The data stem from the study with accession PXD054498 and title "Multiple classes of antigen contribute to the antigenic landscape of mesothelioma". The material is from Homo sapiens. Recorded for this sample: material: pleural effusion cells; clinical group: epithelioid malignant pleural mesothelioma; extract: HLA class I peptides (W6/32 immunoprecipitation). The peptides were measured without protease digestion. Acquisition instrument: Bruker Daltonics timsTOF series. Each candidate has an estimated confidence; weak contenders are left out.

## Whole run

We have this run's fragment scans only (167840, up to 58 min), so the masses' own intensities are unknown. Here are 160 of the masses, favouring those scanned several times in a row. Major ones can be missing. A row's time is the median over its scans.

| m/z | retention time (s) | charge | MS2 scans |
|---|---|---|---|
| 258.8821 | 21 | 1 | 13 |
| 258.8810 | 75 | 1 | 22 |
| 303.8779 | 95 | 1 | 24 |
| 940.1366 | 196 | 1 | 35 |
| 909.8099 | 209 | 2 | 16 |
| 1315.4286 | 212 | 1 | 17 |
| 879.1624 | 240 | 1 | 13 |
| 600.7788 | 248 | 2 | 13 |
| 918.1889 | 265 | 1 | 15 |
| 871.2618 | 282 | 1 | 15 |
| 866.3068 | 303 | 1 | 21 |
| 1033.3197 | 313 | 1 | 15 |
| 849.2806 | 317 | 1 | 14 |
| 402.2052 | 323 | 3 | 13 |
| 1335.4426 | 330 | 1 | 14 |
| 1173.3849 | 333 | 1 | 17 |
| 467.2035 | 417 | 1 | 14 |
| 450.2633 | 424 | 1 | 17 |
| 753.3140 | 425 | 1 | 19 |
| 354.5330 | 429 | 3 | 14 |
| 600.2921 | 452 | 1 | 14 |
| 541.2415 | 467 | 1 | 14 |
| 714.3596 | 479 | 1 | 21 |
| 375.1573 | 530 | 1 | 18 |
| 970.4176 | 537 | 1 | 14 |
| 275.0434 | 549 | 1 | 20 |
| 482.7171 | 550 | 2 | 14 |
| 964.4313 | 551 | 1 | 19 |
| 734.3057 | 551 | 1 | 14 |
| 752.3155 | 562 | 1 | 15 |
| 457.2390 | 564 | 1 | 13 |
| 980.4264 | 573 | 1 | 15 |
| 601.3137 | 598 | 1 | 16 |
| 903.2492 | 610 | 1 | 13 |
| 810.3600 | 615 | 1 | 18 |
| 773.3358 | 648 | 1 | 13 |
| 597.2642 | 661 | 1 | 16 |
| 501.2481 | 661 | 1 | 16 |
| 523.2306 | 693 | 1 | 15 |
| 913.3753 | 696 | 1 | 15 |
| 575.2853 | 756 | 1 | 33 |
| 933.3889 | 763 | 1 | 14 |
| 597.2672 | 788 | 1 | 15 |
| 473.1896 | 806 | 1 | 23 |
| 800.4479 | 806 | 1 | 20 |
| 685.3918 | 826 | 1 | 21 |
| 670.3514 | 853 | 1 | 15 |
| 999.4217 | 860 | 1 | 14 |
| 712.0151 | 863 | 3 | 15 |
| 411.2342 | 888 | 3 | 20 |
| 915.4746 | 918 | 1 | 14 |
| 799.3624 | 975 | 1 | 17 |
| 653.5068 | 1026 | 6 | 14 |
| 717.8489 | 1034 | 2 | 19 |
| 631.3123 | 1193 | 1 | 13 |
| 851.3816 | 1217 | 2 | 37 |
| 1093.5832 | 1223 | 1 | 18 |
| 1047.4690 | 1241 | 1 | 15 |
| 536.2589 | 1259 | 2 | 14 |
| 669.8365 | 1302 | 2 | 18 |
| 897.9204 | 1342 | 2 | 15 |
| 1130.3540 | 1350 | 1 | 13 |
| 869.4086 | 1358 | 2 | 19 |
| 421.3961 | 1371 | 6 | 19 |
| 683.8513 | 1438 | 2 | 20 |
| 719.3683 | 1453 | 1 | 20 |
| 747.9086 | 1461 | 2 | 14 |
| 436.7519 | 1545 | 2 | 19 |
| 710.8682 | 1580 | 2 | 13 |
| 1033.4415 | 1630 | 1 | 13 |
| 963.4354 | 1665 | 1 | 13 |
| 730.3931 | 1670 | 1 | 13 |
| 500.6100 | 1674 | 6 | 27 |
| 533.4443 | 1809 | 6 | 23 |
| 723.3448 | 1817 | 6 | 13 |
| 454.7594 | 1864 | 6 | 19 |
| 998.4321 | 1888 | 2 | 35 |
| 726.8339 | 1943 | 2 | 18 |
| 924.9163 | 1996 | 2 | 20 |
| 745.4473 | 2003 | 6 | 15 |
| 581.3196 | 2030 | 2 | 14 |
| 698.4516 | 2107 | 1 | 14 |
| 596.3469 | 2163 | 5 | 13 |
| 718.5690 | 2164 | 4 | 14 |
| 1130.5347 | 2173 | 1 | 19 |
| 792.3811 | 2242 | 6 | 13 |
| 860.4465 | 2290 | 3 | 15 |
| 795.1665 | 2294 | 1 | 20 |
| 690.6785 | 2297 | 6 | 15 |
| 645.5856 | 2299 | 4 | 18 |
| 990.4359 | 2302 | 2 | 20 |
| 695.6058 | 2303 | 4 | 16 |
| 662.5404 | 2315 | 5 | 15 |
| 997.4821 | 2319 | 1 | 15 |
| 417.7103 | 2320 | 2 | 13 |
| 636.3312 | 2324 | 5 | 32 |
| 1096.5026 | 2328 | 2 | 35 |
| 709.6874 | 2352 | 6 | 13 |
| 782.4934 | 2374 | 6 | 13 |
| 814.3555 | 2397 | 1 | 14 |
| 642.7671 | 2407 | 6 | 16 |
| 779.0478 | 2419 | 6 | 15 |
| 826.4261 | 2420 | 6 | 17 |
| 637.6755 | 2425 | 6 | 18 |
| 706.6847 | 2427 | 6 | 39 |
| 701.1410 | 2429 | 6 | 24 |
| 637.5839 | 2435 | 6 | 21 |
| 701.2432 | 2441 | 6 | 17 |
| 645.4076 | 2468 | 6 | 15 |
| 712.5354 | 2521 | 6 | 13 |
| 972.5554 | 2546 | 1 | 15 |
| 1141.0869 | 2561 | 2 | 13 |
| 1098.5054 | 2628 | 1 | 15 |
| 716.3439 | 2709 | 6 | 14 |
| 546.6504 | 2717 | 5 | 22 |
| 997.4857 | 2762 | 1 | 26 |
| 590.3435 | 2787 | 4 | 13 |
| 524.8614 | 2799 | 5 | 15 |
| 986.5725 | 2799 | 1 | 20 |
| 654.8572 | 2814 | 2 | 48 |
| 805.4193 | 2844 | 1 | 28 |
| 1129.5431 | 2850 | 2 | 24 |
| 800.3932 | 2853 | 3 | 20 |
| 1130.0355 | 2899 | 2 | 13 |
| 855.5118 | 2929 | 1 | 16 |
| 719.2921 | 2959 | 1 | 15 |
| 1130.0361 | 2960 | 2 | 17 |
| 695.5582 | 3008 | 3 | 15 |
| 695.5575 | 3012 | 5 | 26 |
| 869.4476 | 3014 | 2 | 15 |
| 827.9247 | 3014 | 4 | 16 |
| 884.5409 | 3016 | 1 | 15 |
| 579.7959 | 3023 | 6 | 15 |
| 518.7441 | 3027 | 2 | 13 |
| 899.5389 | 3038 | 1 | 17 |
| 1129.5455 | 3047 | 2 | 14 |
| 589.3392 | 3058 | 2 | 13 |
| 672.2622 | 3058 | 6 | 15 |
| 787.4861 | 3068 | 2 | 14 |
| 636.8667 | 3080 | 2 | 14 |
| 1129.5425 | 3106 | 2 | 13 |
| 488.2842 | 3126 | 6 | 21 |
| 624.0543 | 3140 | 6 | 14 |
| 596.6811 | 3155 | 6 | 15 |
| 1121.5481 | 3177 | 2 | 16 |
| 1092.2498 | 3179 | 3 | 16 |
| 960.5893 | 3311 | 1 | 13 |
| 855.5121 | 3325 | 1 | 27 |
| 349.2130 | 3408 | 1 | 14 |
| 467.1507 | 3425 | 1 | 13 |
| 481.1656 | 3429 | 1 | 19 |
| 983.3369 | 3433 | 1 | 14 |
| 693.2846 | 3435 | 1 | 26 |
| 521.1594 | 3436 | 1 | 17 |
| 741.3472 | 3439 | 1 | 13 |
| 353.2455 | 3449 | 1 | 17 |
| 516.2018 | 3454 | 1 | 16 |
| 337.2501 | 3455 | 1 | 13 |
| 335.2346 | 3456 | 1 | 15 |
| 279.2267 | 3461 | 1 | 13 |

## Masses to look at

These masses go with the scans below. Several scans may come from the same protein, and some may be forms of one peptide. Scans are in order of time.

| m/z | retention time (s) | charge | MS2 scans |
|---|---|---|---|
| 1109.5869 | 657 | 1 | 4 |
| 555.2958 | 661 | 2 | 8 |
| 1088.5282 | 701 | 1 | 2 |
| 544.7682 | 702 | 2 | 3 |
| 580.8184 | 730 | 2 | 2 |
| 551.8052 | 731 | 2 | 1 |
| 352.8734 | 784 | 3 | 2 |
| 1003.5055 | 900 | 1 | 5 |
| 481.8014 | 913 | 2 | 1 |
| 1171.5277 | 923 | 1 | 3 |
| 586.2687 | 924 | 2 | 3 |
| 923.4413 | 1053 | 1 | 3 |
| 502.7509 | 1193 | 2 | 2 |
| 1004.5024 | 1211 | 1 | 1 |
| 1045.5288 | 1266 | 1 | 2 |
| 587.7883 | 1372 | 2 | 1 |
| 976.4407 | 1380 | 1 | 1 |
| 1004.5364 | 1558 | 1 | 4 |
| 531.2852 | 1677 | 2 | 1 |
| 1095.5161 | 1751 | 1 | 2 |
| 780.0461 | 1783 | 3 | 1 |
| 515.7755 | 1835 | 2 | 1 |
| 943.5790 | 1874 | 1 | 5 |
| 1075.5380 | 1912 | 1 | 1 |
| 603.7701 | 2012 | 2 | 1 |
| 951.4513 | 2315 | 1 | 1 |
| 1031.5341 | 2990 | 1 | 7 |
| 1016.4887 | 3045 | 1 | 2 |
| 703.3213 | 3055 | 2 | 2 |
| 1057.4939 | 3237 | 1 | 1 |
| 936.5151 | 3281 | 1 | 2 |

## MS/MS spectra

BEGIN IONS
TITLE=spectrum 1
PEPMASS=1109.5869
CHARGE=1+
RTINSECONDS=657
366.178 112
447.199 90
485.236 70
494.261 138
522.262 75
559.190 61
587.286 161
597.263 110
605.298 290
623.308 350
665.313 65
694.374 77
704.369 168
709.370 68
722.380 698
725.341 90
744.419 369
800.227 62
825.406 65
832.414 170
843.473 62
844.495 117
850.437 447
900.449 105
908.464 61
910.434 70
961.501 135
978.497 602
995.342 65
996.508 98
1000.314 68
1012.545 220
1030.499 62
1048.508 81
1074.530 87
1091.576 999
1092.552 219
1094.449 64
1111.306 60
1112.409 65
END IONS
Peptide: EHVKEVQQL
Est. probability: 98%
Protein: Ribosome-binding protein 1 (RRBP1, Q9P2E9)
Annotation:
m/z 744.419: y6
m/z 843.473: y7 +V
m/z 366.178: b3 +EHV
m/z 494.261: b4 +K
m/z 623.308: b5 +E
m/z 722.380: b6 +V
m/z 850.437: b7 +Q
m/z 978.497: b8 +Q
m/z 605.298: b5-H2O
m/z 704.369: b6-H2O
m/z 832.414: b7-H2O
m/z 694.374: a6
m/z 1091.576: p-H2O
m/z 1092.552: p-NH3
m/z 485.236: internal EVQQ

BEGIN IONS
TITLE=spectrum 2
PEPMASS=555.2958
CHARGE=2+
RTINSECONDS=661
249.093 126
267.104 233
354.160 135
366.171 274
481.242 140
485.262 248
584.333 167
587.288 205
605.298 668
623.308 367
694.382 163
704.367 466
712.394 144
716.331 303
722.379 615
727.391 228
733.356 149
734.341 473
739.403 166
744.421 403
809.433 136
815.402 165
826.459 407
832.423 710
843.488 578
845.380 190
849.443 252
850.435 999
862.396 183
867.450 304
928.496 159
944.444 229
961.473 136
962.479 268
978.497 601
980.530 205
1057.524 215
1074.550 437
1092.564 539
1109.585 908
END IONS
Same neutral mass as scan 1, in a different charge state and at about the same time. The peaks in common include scan 1's b3, b5, b6, b7, b8, y6 and y7.
Peptide: EHVKEVQQL
Est. probability: 99%
Protein: Ribosome-binding protein 1 (RRBP1, Q9P2E9)
Annotation:
m/z 744.421: y6
m/z 843.488: y7 +V
m/z 980.530: y8 +H
m/z 267.104: b2 +EH
m/z 366.171: b3 +V
m/z 623.308: b5 +KE
m/z 722.379: b6 +V
m/z 850.435: b7 +Q
m/z 978.497: b8 +Q
m/z 727.391: y6-NH3
m/z 826.459: y7-NH3
m/z 249.093: b2-H2O
m/z 605.298: b5-H2O
m/z 704.367: b6-H2O
m/z 832.423: b7-H2O
m/z 961.473: b8-NH3
m/z 481.242: b8-NH3 2+
m/z 694.382: a6
m/z 1109.585: p
m/z 485.262: internal KEVQ

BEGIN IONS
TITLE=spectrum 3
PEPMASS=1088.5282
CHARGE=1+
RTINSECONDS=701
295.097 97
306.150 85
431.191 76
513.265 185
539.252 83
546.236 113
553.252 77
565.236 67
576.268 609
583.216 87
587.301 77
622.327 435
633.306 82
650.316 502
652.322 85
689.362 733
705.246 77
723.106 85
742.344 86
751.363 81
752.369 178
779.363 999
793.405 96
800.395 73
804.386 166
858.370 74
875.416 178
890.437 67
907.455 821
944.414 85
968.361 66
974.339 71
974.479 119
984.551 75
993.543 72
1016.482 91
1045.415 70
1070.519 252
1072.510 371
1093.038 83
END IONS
Peptide: NVADLHEKY
Est. probability: 99%
Protein: Proteasome subunit beta type-5 (PSMB5, P28074)
Annotation:
m/z 576.268: y4
m/z 689.362: y5 +L
m/z 804.386: y6 +D
m/z 875.416: y7 +A
m/z 974.479: y8 +V
m/z 513.265: b5
m/z 650.316: b6 +H
m/z 779.363: b7 +E
m/z 907.455: b8 +K
m/z 858.370: y7-NH3
m/z 633.306: b6-NH3
m/z 890.437: b8-NH3
m/z 622.327: a6
m/z 751.363: a7
m/z 1070.519: p-H2O

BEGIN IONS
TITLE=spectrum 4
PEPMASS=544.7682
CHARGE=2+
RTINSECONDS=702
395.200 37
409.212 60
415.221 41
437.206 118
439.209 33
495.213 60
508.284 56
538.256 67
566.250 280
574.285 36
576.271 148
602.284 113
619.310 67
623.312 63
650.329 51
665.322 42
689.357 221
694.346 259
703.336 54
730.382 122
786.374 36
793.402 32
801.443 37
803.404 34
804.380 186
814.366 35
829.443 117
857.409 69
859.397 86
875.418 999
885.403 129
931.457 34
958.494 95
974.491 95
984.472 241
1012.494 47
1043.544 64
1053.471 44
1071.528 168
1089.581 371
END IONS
The same neutral mass as scan 3, in a different charge state and at about the same time. The peaks in common include that scan's b6, y4, y5, y6, y7 and y8.
Peptide: NVADLHEKY
Est. probability: 99%
Protein: Proteasome subunit beta type-5 (PSMB5, P28074)
Annotation:
m/z 439.209: y3 +EKY
m/z 576.271: y4 +H
m/z 689.357: y5 +L
m/z 804.380: y6 +D
m/z 875.418: y7 +A
m/z 974.491: y8 +V
m/z 650.329: b6
m/z 786.374: y6-H2O
m/z 857.409: y7-H2O
m/z 395.200: internal HEK
m/z 437.206: internal ADLH
m/z 495.213: internal DLHE
m/z 508.284: internal LHEK

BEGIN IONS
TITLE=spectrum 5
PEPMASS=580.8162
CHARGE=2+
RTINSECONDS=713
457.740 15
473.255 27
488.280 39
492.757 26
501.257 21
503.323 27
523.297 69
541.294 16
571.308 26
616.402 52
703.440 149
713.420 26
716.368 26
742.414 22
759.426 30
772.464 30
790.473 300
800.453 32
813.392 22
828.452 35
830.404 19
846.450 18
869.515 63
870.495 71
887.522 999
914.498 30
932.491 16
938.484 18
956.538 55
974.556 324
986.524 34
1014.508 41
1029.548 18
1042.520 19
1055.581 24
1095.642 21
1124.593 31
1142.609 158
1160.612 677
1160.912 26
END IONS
Peptide: DASPSSIRSLK
Est. probability: 99%
Protein: DNA replication licensing factor MCM5 (MCM5, P33992)
Annotation:
m/z 503.323: y4
m/z 616.402: y5 +I
m/z 703.440: y6 +S
m/z 790.473: y7 +S
m/z 887.522: y8 +P
m/z 974.556: y9 +S
m/z 523.297: y10 2+ +A
m/z 1014.508: b10
m/z 772.464: y7-H2O
m/z 869.515: y8-H2O
m/z 870.495: y8-NH3
m/z 956.538: y9-H2O
m/z 986.524: a10
m/z 1160.612: p

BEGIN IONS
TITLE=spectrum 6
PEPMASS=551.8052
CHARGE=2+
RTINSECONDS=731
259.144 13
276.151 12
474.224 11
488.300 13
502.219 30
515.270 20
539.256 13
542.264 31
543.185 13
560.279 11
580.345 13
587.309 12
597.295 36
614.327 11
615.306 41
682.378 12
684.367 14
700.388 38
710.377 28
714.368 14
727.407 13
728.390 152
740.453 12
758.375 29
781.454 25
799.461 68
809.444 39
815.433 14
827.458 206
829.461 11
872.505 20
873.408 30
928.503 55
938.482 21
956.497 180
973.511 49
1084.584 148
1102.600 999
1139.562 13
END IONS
Peptide: ETDRILVEK
Est. probability: 99%
Protein: ER membrane protein complex subunit 4 (EMC4, Q5J8M3)
Annotation:
m/z 276.151: y2 +EK
m/z 488.300: y4 +LV
m/z 872.505: y7 +DRI
m/z 502.219: b4
m/z 615.306: b5 +I
m/z 728.390: b6 +L
m/z 827.458: b7 +V
m/z 956.497: b8 +E
m/z 740.453: y6-NH3
m/z 597.295: b5-H2O
m/z 710.377: b6-H2O
m/z 809.444: b7-H2O
m/z 938.482: b8-H2O
m/z 474.224: a4
m/z 587.309: a5
m/z 700.388: a6
m/z 799.461: a7
m/z 928.503: a8
m/z 1102.600: p

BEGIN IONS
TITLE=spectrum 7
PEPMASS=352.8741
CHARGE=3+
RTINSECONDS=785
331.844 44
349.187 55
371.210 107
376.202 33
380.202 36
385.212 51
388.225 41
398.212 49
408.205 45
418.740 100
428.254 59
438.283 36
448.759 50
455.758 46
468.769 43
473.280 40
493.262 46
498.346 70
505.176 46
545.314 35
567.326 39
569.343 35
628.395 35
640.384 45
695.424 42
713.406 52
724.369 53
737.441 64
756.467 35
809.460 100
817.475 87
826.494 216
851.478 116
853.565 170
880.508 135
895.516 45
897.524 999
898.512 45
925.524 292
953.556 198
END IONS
Peptide: unassigned

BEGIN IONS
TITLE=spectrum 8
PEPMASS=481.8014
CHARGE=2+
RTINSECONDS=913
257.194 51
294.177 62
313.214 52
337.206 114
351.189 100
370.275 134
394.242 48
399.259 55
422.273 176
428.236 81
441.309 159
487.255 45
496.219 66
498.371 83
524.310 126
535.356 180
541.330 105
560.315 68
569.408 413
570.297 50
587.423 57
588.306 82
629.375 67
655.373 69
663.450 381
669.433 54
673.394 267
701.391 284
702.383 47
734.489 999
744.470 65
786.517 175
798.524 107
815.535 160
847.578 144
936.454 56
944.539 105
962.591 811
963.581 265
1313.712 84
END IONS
Peptide: DLAKLKKF
Est. probability: 75%
Close rivals: DIAKIKKF (25%)
Protein: DNA replication licensing factor MCM5 (MCM5, P33992) (or a close relative)
Annotation for the first candidate:
m/z 294.177: y2 +KF
m/z 422.273: y3 +K
m/z 535.356: y4 +L
m/z 663.450: y5 +K
m/z 734.489: y6 +A
m/z 847.578: y7 +L
m/z 428.236: b4
m/z 541.330: b5 +L
m/z 669.433: b6 +K
m/z 399.259: b7 2+ +K
m/z 524.310: b5-NH3
m/z 962.591: p
m/z 370.275: internal KLK
m/z 441.309: internal AKLK
m/z 498.371: internal KLKK
m/z 963.581: p iso1

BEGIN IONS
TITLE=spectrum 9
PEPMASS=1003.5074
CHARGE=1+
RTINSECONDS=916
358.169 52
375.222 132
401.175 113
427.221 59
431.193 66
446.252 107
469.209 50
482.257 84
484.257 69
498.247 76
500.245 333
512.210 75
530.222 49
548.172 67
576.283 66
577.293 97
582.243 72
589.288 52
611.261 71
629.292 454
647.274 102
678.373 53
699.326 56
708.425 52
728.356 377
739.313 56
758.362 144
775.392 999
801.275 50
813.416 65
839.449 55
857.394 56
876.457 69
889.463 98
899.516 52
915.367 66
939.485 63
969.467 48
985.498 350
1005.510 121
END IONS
Peptide: EVPTMAVEK
Est. probability: 99%
Protein: DNA-directed RNA polymerases I and III subunit RPAC1 (POLR1C, O15160)
Annotation:
m/z 375.222: y3 +VEK
m/z 446.252: y4 +A
m/z 577.293: y5 +M
m/z 775.392: y7 +PT
m/z 427.221: b4
m/z 629.292: b6 +MA
m/z 728.356: b7 +V
m/z 857.394: b8 +E
m/z 758.362: y7-NH3
m/z 611.261: b6-H2O
m/z 985.498: p-H2O
m/z 401.175: internal PTMA
m/z 431.193: internal MAVE
m/z 500.245: internal PTMAV

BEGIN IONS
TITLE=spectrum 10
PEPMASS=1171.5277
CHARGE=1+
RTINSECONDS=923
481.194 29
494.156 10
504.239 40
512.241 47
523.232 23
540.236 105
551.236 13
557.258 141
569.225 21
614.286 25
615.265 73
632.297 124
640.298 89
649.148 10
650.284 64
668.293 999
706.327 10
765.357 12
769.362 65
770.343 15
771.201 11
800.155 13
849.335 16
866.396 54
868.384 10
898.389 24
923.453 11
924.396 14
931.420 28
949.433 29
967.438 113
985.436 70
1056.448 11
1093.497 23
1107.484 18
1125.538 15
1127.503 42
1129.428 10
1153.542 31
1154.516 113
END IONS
Peptide: SVSEHQPTTW
Est. probability: 99%
Protein: Dolichyl-diphosphooligosaccharide--protein glycosyltransferase subunit STT3B (STT3B, Q8TCJ2) (or a close relative)
Annotation:
m/z 504.239: y4
m/z 632.297: y5 +Q
m/z 769.362: y6 +H
m/z 898.389: y7 +E
m/z 985.436: y8 +S
m/z 540.236: b5
m/z 668.293: b6 +Q
m/z 765.357: b7 +P
m/z 866.396: b8 +T
m/z 967.438: b9 +T
m/z 614.286: y5-H2O
m/z 615.265: y5-NH3
m/z 650.284: b6-H2O
m/z 949.433: b9-H2O
m/z 512.241: a5
m/z 640.298: a6
m/z 1153.542: p-H2O
m/z 1154.516: p-NH3

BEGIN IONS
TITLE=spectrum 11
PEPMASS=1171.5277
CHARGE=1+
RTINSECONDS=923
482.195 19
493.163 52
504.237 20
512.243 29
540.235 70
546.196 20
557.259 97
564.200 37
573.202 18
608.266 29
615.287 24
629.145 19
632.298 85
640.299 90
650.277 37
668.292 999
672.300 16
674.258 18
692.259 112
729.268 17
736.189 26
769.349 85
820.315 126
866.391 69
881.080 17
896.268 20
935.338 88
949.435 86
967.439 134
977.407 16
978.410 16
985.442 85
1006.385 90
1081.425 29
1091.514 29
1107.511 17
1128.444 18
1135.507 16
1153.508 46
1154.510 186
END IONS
Same precursor as scan 10 and at about the same time. Recurring here: that scan's b5, b6, b8, b9, y4, y5 and y6.
Peptide: SVSEHQPTTW
Est. probability: 99%
Protein: Dolichyl-diphosphooligosaccharide--protein glycosyltransferase subunit STT3B (STT3B, Q8TCJ2) (or a close relative)
Annotation:
m/z 504.237: y4
m/z 632.298: y5 +Q
m/z 769.349: y6 +H
m/z 540.235: b5
m/z 668.292: b6 +Q
m/z 866.391: b8 +PT
m/z 967.439: b9 +T
m/z 650.277: b6-H2O
m/z 949.435: b9-H2O
m/z 512.243: a5
m/z 640.299: a6
m/z 1153.508: p-H2O
m/z 1154.510: p-NH3
m/z 482.195: internal SEHQ

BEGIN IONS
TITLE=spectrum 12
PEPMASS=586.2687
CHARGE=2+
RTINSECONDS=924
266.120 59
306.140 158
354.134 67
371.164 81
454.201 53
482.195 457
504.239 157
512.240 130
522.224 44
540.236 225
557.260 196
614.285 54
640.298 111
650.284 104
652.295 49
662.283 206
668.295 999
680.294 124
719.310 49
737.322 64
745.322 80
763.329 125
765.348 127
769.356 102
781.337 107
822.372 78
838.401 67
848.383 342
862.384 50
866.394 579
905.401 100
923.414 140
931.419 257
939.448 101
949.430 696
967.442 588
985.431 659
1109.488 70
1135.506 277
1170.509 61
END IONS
Same neutral mass as scan 10, in a different charge state and at about the same time. Recurring here: that scan's b5, b6, b7, b8, b9, y4, y6 and y8.
Peptide: SVSEHQPTTW
Est. probability: 99%
Protein: Dolichyl-diphosphooligosaccharide--protein glycosyltransferase subunit STT3B (STT3B, Q8TCJ2) (or a close relative)
Annotation:
m/z 306.140: y2 +TW
m/z 504.239: y4 +PT
m/z 769.356: y6 +HQ
m/z 985.431: y8 +SE
m/z 540.236: b5
m/z 668.295: b6 +Q
m/z 765.348: b7 +P
m/z 866.394: b8 +T
m/z 967.442: b9 +T
m/z 614.285: y5-H2O
m/z 522.224: b5-H2O
m/z 650.284: b6-H2O
m/z 848.383: b8-H2O
m/z 949.430: b9-H2O
m/z 512.240: a5
m/z 640.298: a6
m/z 838.401: a8
m/z 939.448: a9
m/z 266.120: internal HQ
m/z 354.134: internal SEH
m/z 482.195: internal SEHQ

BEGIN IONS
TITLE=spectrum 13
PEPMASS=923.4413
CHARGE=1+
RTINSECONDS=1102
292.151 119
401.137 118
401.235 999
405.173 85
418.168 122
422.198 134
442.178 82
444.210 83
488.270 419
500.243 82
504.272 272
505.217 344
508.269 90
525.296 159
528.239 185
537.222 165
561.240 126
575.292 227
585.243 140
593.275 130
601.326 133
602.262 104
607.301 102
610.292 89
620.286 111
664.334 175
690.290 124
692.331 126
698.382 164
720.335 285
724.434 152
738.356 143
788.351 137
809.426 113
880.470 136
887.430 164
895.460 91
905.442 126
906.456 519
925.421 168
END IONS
Peptide: NAYSSPSVV
Est. probability: 95%
Protein: Dolichyl-diphosphooligosaccharide--protein glycosyltransferase subunit STT3B (STT3B, Q8TCJ2)
Annotation:
m/z 401.235: y4
m/z 488.270: y5 +S
m/z 575.292: y6 +S
m/z 738.356: y7 +Y
m/z 809.426: y8 +A
m/z 620.286: b6
m/z 720.335: y7-H2O
m/z 418.168: b4-H2O
m/z 505.217: b5-H2O
m/z 602.262: b6-H2O
m/z 690.290: b7-NH3
m/z 788.351: b8-H2O
m/z 905.442: p-H2O
m/z 906.456: p-NH3

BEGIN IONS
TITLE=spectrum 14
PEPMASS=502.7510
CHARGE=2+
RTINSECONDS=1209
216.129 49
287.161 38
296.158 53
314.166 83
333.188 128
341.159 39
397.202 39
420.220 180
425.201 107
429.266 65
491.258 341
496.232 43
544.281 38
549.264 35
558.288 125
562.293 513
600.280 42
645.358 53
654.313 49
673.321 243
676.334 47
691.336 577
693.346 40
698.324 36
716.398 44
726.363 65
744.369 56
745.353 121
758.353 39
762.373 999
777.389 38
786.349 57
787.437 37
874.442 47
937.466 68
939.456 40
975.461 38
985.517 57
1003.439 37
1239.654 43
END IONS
Peptide: ELAEAASKW
Est. probability: 99%
Protein: Periphilin-1 (PPHLN1, Q8NEY8)
Annotation:
m/z 333.188: y2 +KW
m/z 420.220: y3 +S
m/z 491.258: y4 +A
m/z 562.293: y5 +A
m/z 691.336: y6 +E
m/z 762.373: y7 +A
m/z 314.166: b3 +ELA
m/z 544.281: y5-H2O
m/z 673.321: y6-H2O
m/z 744.369: y7-H2O
m/z 745.353: y7-NH3
m/z 296.158: b3-H2O
m/z 425.201: b4-H2O
m/z 496.232: b5-H2O
m/z 654.313: b7-H2O
m/z 216.129: internal SK

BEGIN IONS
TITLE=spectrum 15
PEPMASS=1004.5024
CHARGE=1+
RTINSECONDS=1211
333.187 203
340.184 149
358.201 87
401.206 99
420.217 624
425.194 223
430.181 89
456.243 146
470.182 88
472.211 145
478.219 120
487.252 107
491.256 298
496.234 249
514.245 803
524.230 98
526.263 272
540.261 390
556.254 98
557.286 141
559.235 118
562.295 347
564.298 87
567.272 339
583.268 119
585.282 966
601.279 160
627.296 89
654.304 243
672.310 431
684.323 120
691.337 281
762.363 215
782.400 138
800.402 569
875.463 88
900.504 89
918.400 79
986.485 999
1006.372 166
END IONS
The same neutral mass as scan 14, at another charge and at about the same time. Shared peaks include that scan's y2, y3, y4, y5, y6 and y7.
Peptide: ELAEAASKW
Est. probability: 99%
Protein: Periphilin-1 (PPHLN1, Q8NEY8)
Annotation:
m/z 333.187: y2 +KW
m/z 420.217: y3 +S
m/z 491.256: y4 +A
m/z 562.295: y5 +A
m/z 691.337: y6 +E
m/z 762.363: y7 +A
m/z 875.463: y8 +L
m/z 514.245: b5
m/z 585.282: b6 +A
m/z 672.310: b7 +S
m/z 800.402: b8 +K
m/z 425.194: b4-H2O
m/z 496.234: b5-H2O
m/z 567.272: b6-H2O
m/z 654.304: b7-H2O
m/z 782.400: b8-H2O
m/z 557.286: a6
m/z 986.485: p-H2O
m/z 358.201: internal AASK

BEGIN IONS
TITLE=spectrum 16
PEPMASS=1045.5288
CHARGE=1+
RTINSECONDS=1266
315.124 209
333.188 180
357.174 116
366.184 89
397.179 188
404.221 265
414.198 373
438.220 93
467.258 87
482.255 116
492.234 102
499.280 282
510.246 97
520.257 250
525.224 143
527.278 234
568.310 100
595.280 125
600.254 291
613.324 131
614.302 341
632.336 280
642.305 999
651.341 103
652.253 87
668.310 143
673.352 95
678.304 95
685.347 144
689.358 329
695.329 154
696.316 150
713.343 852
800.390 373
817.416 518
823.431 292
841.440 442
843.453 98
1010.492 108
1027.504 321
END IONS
Peptide: VEQGIDAKW
Est. probability: 99%
Protein: Enhancer of mRNA-decapping protein 3 (EDC3, Q96F86)
Annotation:
m/z 333.188: y2 +KW
m/z 632.336: y5 +IDA
m/z 689.358: y6 +G
m/z 817.416: y7 +Q
m/z 357.174: b3 +VEQ
m/z 414.198: b4 +G
m/z 527.278: b5 +I
m/z 642.305: b6 +D
m/z 713.343: b7 +A
m/z 841.440: b8 +K
m/z 800.390: y7-NH3
m/z 695.329: b7-H2O
m/z 696.316: b7-NH3
m/z 823.431: b8-H2O
m/z 499.280: a5
m/z 614.302: a6
m/z 685.347: a7
m/z 1027.504: p-H2O
m/z 315.124: internal EQG

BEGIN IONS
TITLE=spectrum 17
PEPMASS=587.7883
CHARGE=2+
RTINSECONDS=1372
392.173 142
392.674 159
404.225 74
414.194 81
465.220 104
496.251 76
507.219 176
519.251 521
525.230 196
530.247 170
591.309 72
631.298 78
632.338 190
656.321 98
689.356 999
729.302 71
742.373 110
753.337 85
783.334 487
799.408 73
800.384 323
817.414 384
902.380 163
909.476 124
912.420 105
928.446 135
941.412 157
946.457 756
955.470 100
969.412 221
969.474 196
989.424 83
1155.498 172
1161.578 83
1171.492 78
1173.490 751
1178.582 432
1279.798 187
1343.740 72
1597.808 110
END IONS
Relative to scan 16, this peptide measures about 129.04 Da heavier. The peaks in common include scan 16's y5, y6 and y7. Shifted by that mass: scan 16's b5 to 656.321 (b6 here).
Peptide: EVEQGIDAKW
Est. probability: 99%
Protein: Enhancer of mRNA-decapping protein 3 (EDC3, Q96F86)
Annotation:
m/z 404.225: y3 +AKW
m/z 519.251: y4 +D
m/z 632.338: y5 +I
m/z 689.356: y6 +G
m/z 817.414: y7 +Q
m/z 946.457: y8 +E
m/z 656.321: b6
m/z 799.408: y7-H2O
m/z 800.384: y7-NH3
m/z 928.446: y8-H2O
m/z 465.220: y8-NH3 2+
m/z 525.230: b5-H2O
m/z 753.337: b7-H2O
m/z 414.194: internal VEQG

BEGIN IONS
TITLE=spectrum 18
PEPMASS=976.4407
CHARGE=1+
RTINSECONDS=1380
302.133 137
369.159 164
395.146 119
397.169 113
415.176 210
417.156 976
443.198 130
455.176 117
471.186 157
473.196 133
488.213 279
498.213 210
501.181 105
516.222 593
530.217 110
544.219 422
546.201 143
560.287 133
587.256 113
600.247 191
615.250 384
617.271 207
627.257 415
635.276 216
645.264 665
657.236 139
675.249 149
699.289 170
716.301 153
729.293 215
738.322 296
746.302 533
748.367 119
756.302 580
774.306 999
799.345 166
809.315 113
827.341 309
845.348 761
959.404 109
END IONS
Peptide: TEADVEEAL
Est. probability: 99%
Protein: DNA replication licensing factor MCM5 (MCM5, P33992)
Annotation:
m/z 560.287: y5
m/z 302.133: b3 +TEA
m/z 417.156: b4 +D
m/z 516.222: b5 +V
m/z 645.264: b6 +E
m/z 774.306: b7 +E
m/z 845.348: b8 +A
m/z 498.213: b5-H2O
m/z 627.257: b6-H2O
m/z 756.302: b7-H2O
m/z 827.341: b8-H2O
m/z 617.271: a6
m/z 746.302: a7
m/z 959.404: p-NH3
m/z 415.176: internal EADV

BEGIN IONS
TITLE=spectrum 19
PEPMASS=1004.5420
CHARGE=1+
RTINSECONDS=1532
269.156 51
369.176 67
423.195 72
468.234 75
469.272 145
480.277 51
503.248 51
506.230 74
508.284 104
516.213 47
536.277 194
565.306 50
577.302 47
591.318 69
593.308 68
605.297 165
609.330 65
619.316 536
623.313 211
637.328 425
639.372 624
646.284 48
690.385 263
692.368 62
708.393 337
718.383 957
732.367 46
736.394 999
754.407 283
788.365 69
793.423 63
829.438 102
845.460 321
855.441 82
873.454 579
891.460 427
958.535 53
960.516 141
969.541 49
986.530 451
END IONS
Peptide: IHDGLTVHL
Est. probability: 99%
Protein: Ubiquilin-2 (UBQLN2, Q9UHD9) (or a close relative)
Annotation:
m/z 269.156: y2 +HL
m/z 469.272: y4 +TV
m/z 639.372: y6 +GL
m/z 754.407: y7 +D
m/z 891.460: y8 +H
m/z 423.195: b4
m/z 536.277: b5 +L
m/z 637.328: b6 +T
m/z 736.394: b7 +V
m/z 873.454: b8 +H
m/z 619.316: b6-H2O
m/z 718.383: b7-H2O
m/z 855.441: b8-H2O
m/z 508.284: a5
m/z 609.330: a6
m/z 708.393: a7
m/z 845.460: a8
m/z 986.530: p-H2O

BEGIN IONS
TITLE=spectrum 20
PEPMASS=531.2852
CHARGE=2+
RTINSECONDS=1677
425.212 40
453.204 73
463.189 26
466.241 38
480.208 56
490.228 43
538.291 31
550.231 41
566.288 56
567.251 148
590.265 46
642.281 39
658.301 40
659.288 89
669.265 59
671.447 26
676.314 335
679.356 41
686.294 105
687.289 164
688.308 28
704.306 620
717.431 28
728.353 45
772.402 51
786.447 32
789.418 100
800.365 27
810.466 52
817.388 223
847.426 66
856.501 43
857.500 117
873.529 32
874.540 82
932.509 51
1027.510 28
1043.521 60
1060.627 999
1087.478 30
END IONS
Peptide: NHLDSHILL
Est. probability: 50%
Close rivals: NHLDSHLLL (50%)
Protein: DDB1- and CUL4-associated factor 4 (DCAF4, Q8WV16) (or a close relative)
Annotation for the first candidate:
m/z 810.466: y7
m/z 567.251: b5
m/z 704.306: b6 +H
m/z 817.388: b7 +I
m/z 463.189: b4-NH3
m/z 686.294: b6-H2O
m/z 800.365: b7-NH3
m/z 676.314: a6
m/z 453.204: internal HLDS

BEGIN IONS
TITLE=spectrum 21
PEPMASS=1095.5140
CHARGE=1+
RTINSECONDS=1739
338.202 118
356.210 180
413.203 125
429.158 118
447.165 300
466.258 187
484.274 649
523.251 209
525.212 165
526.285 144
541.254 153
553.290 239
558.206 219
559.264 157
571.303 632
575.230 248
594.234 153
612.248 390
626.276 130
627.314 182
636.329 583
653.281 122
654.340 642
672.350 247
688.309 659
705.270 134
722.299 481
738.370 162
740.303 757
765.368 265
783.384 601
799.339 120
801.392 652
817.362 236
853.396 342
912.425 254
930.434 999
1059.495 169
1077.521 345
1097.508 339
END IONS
Peptide: EIIQSTEEF
Est. probability: 99%
Protein: Centromere/kinetochore protein zw10 homolog (ZW10, O43264)
Annotation:
m/z 525.212: y4
m/z 612.248: y5 +S
m/z 740.303: y6 +Q
m/z 853.396: y7 +I
m/z 356.210: b3 +EII
m/z 484.274: b4 +Q
m/z 571.303: b5 +S
m/z 672.350: b6 +T
m/z 801.392: b7 +E
m/z 930.434: b8 +E
m/z 594.234: y5-H2O
m/z 722.299: y6-H2O
m/z 466.258: b4-H2O
m/z 553.290: b5-H2O
m/z 654.340: b6-H2O
m/z 783.384: b7-H2O
m/z 912.425: b8-H2O
m/z 447.165: internal STEE

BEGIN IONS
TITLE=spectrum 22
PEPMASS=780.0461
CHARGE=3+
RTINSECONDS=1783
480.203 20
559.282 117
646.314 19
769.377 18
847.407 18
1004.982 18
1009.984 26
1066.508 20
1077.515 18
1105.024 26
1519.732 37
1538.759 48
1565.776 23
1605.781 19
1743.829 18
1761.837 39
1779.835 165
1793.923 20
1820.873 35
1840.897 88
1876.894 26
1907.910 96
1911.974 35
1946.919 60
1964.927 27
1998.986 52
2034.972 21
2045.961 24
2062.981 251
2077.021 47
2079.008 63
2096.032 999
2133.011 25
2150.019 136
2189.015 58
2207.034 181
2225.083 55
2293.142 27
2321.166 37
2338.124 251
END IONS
Peptide: [+42.0106]-AEPSAPESKHKSSLNSSPWSGL
Est. probability: 99%
Protein: Dolichyl-diphosphooligosaccharide--protein glycosyltransferase subunit STT3B (STT3B, Q8TCJ2)
Annotation:
m/z 559.282: y5
m/z 646.314: y6 +S
m/z 847.407: y8 +NS
m/z 1743.829: y16
m/z 1840.897: y17 +P
m/z 1911.974: y18 +A
m/z 1998.986: y19 +S
m/z 2096.032: y20 +P
m/z 2225.083: y21 +E
m/z 1605.781: b15
m/z 1779.835: b17 +SS
m/z 1876.894: b18 +P
m/z 2062.981: b19 +W
m/z 2150.019: b20 +S
m/z 2207.034: b21 +G
m/z 2079.008: y20-NH3
m/z 480.203: b5-H2O
m/z 1761.837: b17-H2O
m/z 2045.961: b19-NH3
m/z 2133.011: b20-NH3
m/z 1066.508: b20-H2O 2+
m/z 2189.015: b21-H2O
m/z 2034.972: a19
m/z 2338.124: p

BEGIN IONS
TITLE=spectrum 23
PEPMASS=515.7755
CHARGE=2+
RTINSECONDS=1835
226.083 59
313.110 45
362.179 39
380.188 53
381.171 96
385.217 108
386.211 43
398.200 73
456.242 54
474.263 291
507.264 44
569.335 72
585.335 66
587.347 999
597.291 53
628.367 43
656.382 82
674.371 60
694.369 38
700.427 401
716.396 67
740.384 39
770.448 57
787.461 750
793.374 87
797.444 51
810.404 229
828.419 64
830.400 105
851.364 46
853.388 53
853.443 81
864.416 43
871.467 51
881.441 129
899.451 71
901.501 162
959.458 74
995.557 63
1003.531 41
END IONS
Peptide: ENSILRDAL
Est. probability: 99%
Protein: Ribosome-binding protein 1 (RRBP1, Q9P2E9)
Annotation:
m/z 474.263: y4
m/z 587.347: y5 +L
m/z 700.427: y6 +I
m/z 787.461: y7 +S
m/z 901.501: y8 +N
m/z 828.419: b7
m/z 899.451: b8 +A
m/z 569.335: y5-H2O
m/z 226.083: b2-H2O
m/z 313.110: b3-H2O
m/z 810.404: b7-H2O
m/z 881.441: b8-H2O
m/z 871.467: a8
m/z 507.264: p-NH3 2+
m/z 385.217: internal LRD

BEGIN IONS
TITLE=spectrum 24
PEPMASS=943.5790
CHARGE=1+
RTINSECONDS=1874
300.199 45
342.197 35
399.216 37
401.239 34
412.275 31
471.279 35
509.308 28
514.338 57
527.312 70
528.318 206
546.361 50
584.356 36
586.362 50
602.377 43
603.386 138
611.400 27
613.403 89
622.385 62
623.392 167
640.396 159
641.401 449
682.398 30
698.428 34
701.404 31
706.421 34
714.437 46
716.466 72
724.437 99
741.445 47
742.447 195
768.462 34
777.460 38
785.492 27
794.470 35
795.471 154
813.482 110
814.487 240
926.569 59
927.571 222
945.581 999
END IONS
Peptide: EVIGKITAL
Est. probability: 99%
Protein: Centromere/kinetochore protein zw10 homolog (ZW10, O43264)
Annotation:
m/z 602.377: y6
m/z 342.197: b3 +EVI
m/z 399.216: b4 +G
m/z 527.312: b5 +K
m/z 640.396: b6 +I
m/z 741.445: b7 +T
m/z 584.356: y6-H2O
m/z 698.428: y7-NH3
m/z 509.308: b5-H2O
m/z 622.385: b6-H2O
m/z 794.470: b8-H2O

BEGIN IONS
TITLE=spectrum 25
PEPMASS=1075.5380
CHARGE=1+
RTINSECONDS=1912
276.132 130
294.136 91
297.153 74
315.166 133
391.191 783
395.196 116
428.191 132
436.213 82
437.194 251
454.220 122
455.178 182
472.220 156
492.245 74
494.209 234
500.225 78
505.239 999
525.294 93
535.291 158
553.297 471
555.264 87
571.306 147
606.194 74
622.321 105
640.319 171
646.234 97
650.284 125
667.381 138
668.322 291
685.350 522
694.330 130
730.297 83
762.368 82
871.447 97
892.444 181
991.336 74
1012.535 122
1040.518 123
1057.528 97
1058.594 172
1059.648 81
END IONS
Peptide: QEITVNPQF
Est. probability: 90%
Protein: COP9 signalosome complex subunit 3 (COPS3, Q9UNS2)
Annotation:
m/z 391.191: y3 +PQF
m/z 505.239: y4 +N
m/z 571.306: b5
m/z 685.350: b6 +N
m/z 276.132: y2-H2O
m/z 454.220: b4-H2O
m/z 553.297: b5-H2O
m/z 668.322: b6-NH3
m/z 892.444: b8-H2O
m/z 1057.528: p-H2O
m/z 297.153: internal TVN-H2O
m/z 315.166: internal TVN

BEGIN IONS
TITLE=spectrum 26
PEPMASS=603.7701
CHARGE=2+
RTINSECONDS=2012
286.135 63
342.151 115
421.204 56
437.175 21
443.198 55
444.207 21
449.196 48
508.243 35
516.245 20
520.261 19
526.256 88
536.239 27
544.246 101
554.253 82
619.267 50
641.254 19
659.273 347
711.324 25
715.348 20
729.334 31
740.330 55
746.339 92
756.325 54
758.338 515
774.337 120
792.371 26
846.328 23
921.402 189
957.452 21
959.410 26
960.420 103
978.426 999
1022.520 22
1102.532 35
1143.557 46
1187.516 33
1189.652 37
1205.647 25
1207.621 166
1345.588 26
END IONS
Peptide: DIGYVDTTHW
Est. probability: 99%
Protein: Bombesin receptor-activated protein C6orf89 (C6orf89, Q6UWU4)
Annotation:
m/z 342.151: y2 +HW
m/z 443.198: y3 +T
m/z 544.246: y4 +T
m/z 659.273: y5 +D
m/z 758.338: y6 +V
m/z 921.402: y7 +Y
m/z 978.426: y8 +G
m/z 286.135: b3 +DIG
m/z 449.196: b4 +Y
m/z 641.254: y5-H2O
m/z 740.330: y6-H2O
m/z 960.420: y8-H2O
m/z 746.339: b7-H2O
m/z 421.204: a4
m/z 444.207: y3 iso1

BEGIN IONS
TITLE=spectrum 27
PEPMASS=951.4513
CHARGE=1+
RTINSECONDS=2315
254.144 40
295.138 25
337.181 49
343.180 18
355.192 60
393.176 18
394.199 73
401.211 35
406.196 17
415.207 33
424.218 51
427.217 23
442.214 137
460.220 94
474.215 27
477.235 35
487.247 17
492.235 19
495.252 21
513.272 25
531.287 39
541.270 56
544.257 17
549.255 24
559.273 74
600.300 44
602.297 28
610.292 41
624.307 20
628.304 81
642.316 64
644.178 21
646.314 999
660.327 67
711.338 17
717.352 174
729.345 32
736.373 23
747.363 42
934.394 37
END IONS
Peptide: FSAPGVTSW
Est. probability: 99%
Protein: Transmembrane protein 94 (TMEM94, Q12767)
Annotation:
m/z 393.176: y3 +TSW
m/z 492.235: y4 +V
m/z 549.255: y5 +G
m/z 646.314: y6 +P
m/z 717.352: y7 +A
m/z 460.220: b5
m/z 559.273: b6 +V
m/z 660.327: b7 +T
m/z 747.363: b8 +S
m/z 474.215: y4-H2O
m/z 628.304: y6-H2O
m/z 442.214: b5-H2O
m/z 541.270: b6-H2O
m/z 642.316: b7-H2O
m/z 729.345: b8-H2O
m/z 531.287: a6
m/z 934.394: p-NH3
m/z 254.144: internal PGV
m/z 355.192: internal PGVT

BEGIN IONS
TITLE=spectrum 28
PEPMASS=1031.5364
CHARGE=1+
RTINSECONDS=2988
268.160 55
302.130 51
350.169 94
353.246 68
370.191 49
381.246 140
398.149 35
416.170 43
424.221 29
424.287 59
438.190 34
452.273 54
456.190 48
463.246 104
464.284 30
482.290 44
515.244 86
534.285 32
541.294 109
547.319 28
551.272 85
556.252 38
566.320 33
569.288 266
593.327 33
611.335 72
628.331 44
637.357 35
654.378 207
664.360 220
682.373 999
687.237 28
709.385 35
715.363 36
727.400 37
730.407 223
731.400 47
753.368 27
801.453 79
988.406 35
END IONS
Peptide: TEAPGLIPSF
Est. probability: 90%
Protein: Ubiquilin-2 (UBQLN2, Q9UHD9)
Annotation:
m/z 350.169: y3 +PSF
m/z 463.246: y4 +I
m/z 730.407: y7 +PGL
m/z 801.453: y8 +A
m/z 302.130: b3 +TEA
m/z 569.288: b6 +PGL
m/z 682.373: b7 +I
m/z 438.190: b5-H2O
m/z 551.272: b6-H2O
m/z 664.360: b7-H2O
m/z 541.294: a6
m/z 654.378: a7
m/z 268.160: internal PGL
m/z 381.246: internal PGLI
m/z 731.400: y7 iso1
Probably co-isolated: DNSVVIVTW, charge 1, m/z 1032.53; its peaks: b4 416.170, b5 515.244, b6 628.331, b7 727.400

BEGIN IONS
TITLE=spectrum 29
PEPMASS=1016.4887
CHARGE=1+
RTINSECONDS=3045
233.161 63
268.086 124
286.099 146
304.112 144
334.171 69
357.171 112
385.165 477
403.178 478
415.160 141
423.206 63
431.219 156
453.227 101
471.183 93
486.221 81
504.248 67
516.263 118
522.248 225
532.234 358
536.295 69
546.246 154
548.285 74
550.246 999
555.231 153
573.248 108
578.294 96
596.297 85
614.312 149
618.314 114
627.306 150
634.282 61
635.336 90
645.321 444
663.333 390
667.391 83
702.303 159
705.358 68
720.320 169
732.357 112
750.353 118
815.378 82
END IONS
Peptide: DTSVFISTF
Est. probability: 99%
Protein: JmjC domain-containing protein 8 (JMJD8, Q96S16)
Annotation:
m/z 614.312: y5
m/z 304.112: b3 +DTS
m/z 403.178: b4 +V
m/z 550.246: b5 +F
m/z 663.333: b6 +I
m/z 750.353: b7 +S
m/z 596.297: y5-H2O
m/z 385.165: b4-H2O
m/z 532.234: b5-H2O
m/z 645.321: b6-H2O
m/z 732.357: b7-H2O
m/z 522.248: a5
m/z 635.336: a6
m/z 334.171: internal SVF

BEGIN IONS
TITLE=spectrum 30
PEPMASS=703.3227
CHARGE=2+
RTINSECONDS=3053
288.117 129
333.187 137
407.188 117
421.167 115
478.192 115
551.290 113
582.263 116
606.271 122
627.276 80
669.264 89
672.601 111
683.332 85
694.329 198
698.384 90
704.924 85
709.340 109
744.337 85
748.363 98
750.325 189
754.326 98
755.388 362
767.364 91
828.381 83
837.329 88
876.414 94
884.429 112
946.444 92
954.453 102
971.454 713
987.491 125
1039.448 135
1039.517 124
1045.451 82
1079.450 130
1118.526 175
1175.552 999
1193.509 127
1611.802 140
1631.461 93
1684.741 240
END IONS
Peptide: TEGFSEGFFAKW
Est. probability: 99%
Protein: Bombesin receptor-activated protein C6orf89 (C6orf89, Q6UWU4)
Annotation:
m/z 333.187: y2 +KW
m/z 551.290: y4 +FA
m/z 755.388: y6 +GF
m/z 884.429: y7 +E
m/z 971.454: y8 +S
m/z 1118.526: y9 +F
m/z 1175.552: y10 +G
m/z 288.117: b3 +TEG
m/z 954.453: y8-NH3
m/z 837.329: b8-H2O
m/z 694.329: p-H2O 2+
m/z 421.167: internal EGFS

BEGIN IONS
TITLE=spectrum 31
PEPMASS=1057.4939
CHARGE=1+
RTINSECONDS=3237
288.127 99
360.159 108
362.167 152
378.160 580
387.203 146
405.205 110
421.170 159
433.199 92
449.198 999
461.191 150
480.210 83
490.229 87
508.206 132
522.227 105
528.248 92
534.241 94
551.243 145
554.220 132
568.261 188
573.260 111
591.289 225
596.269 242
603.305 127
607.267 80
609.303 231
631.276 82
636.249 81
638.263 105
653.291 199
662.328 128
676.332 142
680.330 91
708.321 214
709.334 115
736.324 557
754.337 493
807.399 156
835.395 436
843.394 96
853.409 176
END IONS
Peptide: DVYAFGTVW
Est. probability: 99%
Protein: Kinase suppressor of Ras 1 (KSR1, Q8IVT5)
Annotation:
m/z 405.205: y3 +TVW
m/z 609.303: y5 +FG
m/z 680.330: y6 +A
m/z 843.394: y7 +Y
m/z 378.160: b3 +DVY
m/z 449.198: b4 +A
m/z 596.269: b5 +F
m/z 653.291: b6 +G
m/z 754.337: b7 +T
m/z 853.409: b8 +V
m/z 387.203: y3-H2O
m/z 591.289: y5-H2O
m/z 662.328: y6-H2O
m/z 736.324: b7-H2O
m/z 835.395: b8-H2O

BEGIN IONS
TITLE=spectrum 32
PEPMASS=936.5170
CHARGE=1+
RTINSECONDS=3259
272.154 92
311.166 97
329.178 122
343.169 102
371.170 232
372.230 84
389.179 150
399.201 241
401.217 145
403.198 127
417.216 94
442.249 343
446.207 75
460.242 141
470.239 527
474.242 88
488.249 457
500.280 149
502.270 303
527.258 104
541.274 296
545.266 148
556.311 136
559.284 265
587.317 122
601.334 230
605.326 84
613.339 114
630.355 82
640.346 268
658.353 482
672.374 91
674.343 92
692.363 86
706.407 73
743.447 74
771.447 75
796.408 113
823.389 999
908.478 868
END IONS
Peptide: MVVSAIGIF
Est. probability: 98%
Protein: Ribosome-binding protein 1 (RRBP1, Q9P2E9)
Annotation:
m/z 706.407: y7
m/z 417.216: b4
m/z 488.249: b5 +A
m/z 601.334: b6 +I
m/z 658.353: b7 +G
m/z 771.447: b8 +I
m/z 399.201: b4-H2O
m/z 470.239: b5-H2O
m/z 640.346: b7-H2O
m/z 630.355: a7
m/z 743.447: a8
m/z 272.154: internal SAI
m/z 329.178: internal SAIG

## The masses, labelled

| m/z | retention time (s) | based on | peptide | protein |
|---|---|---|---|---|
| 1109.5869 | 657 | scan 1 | EHVKEVQQL | RRBP1 |
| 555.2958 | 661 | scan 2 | EHVKEVQQL | RRBP1 |
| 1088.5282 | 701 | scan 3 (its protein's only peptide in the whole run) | NVADLHEKY | PSMB5 (rests on one peptide) |
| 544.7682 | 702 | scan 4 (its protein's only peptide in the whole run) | NVADLHEKY | PSMB5 (rests on one peptide) |
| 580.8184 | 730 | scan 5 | DASPSSIRSLK | MCM5 |
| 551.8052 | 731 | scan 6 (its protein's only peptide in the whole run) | ETDRILVEK | EMC4 (rests on one peptide) |
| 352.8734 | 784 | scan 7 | unassigned | - |
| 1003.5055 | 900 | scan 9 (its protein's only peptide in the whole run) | EVPTMAVEK | POLR1C (rests on one peptide) |
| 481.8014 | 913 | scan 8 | DLAKLKKF (I or L uncertain) | MCM5 (or a close relative) |
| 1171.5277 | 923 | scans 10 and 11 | SVSEHQPTTW | STT3B (or a close relative) |
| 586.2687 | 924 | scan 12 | SVSEHQPTTW | STT3B (or a close relative) |
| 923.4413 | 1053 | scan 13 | NAYSSPSVV | STT3B |
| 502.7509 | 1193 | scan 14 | ELAEAASKW | PPHLN1 |
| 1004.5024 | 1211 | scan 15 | ELAEAASKW | PPHLN1 |
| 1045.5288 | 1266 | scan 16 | VEQGIDAKW | EDC3 |
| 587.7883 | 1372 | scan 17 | EVEQGIDAKW | EDC3 |
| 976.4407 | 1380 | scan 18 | TEADVEEAL | MCM5 |
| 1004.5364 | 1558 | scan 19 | IHDGLTVHL | UBQLN2 (or a close relative) |
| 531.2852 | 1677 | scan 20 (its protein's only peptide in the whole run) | NHLDSHILL (I or L uncertain) | DCAF4 (or a close relative) (rests on one peptide) |
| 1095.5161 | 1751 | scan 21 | EIIQSTEEF | ZW10 |
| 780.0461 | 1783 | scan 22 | [+42.0106]-AEPSAPESKHKSSLNSSPWSGL | STT3B |
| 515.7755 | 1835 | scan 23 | ENSILRDAL | RRBP1 |
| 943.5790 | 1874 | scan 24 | EVIGKITAL | ZW10 |
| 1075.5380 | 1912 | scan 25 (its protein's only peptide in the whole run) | QEITVNPQF | COPS3 (rests on one peptide) |
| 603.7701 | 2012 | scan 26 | DIGYVDTTHW | C6orf89 |
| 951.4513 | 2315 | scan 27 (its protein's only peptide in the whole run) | FSAPGVTSW | TMEM94 (rests on one peptide) |
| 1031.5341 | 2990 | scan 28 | TEAPGLIPSF | UBQLN2 |
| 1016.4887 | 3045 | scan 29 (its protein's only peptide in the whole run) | DTSVFISTF | JMJD8 (rests on one peptide) |
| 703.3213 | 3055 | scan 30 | TEGFSEGFFAKW | C6orf89 |
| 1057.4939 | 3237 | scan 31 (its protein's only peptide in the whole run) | DVYAFGTVW | KSR1 (rests on one peptide) |
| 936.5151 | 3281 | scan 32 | MVVSAIGIF | RRBP1 |

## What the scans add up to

- Scans 1, 2, 23 and 32: 3 peptides of Ribosome-binding protein 1 (RRBP1, Q9P2E9). These scans cover residues 18-26, 768-776 and 801-809 of its 1410 residues.
- Scans 5, 8 and 18: 3 peptides of DNA replication licensing factor MCM5 (MCM5, P33992). These scans cover residues 131-141, 555-562 and 633-641 of its 734 residues. 1 of the peptides could also come from a close relative.
- Scans 10, 11, 12, 13 and 22: 3 peptides of Dolichyl-diphosphooligosaccharide--protein glycosyltransferase subunit STT3B (STT3B, Q8TCJ2). These scans cover residues 2-23, 402-411 and 560-568 of its 826 residues. 1 of the peptides could also come from a close relative.
- Scans 16 and 17: 2 peptides of Enhancer of mRNA-decapping protein 3 (EDC3, Q96F86). These scans cover residues 448-457 of its 508 residues.
- Scans 19 and 28: 2 peptides of Ubiquilin-2 (UBQLN2, Q9UHD9). These scans cover residues 92-100 and 467-476 of its 624 residues. 1 of the peptides could also come from a close relative.
- Scans 21 and 24: 2 peptides of Centromere/kinetochore protein zw10 homolog (ZW10, O43264). These scans cover residues 363-371 and 663-671 of its 779 residues.
- Scans 26 and 30: 2 peptides of Bombesin receptor-activated protein C6orf89 (C6orf89, Q6UWU4). These scans cover residues 206-217 and 315-324 of its 347 residues.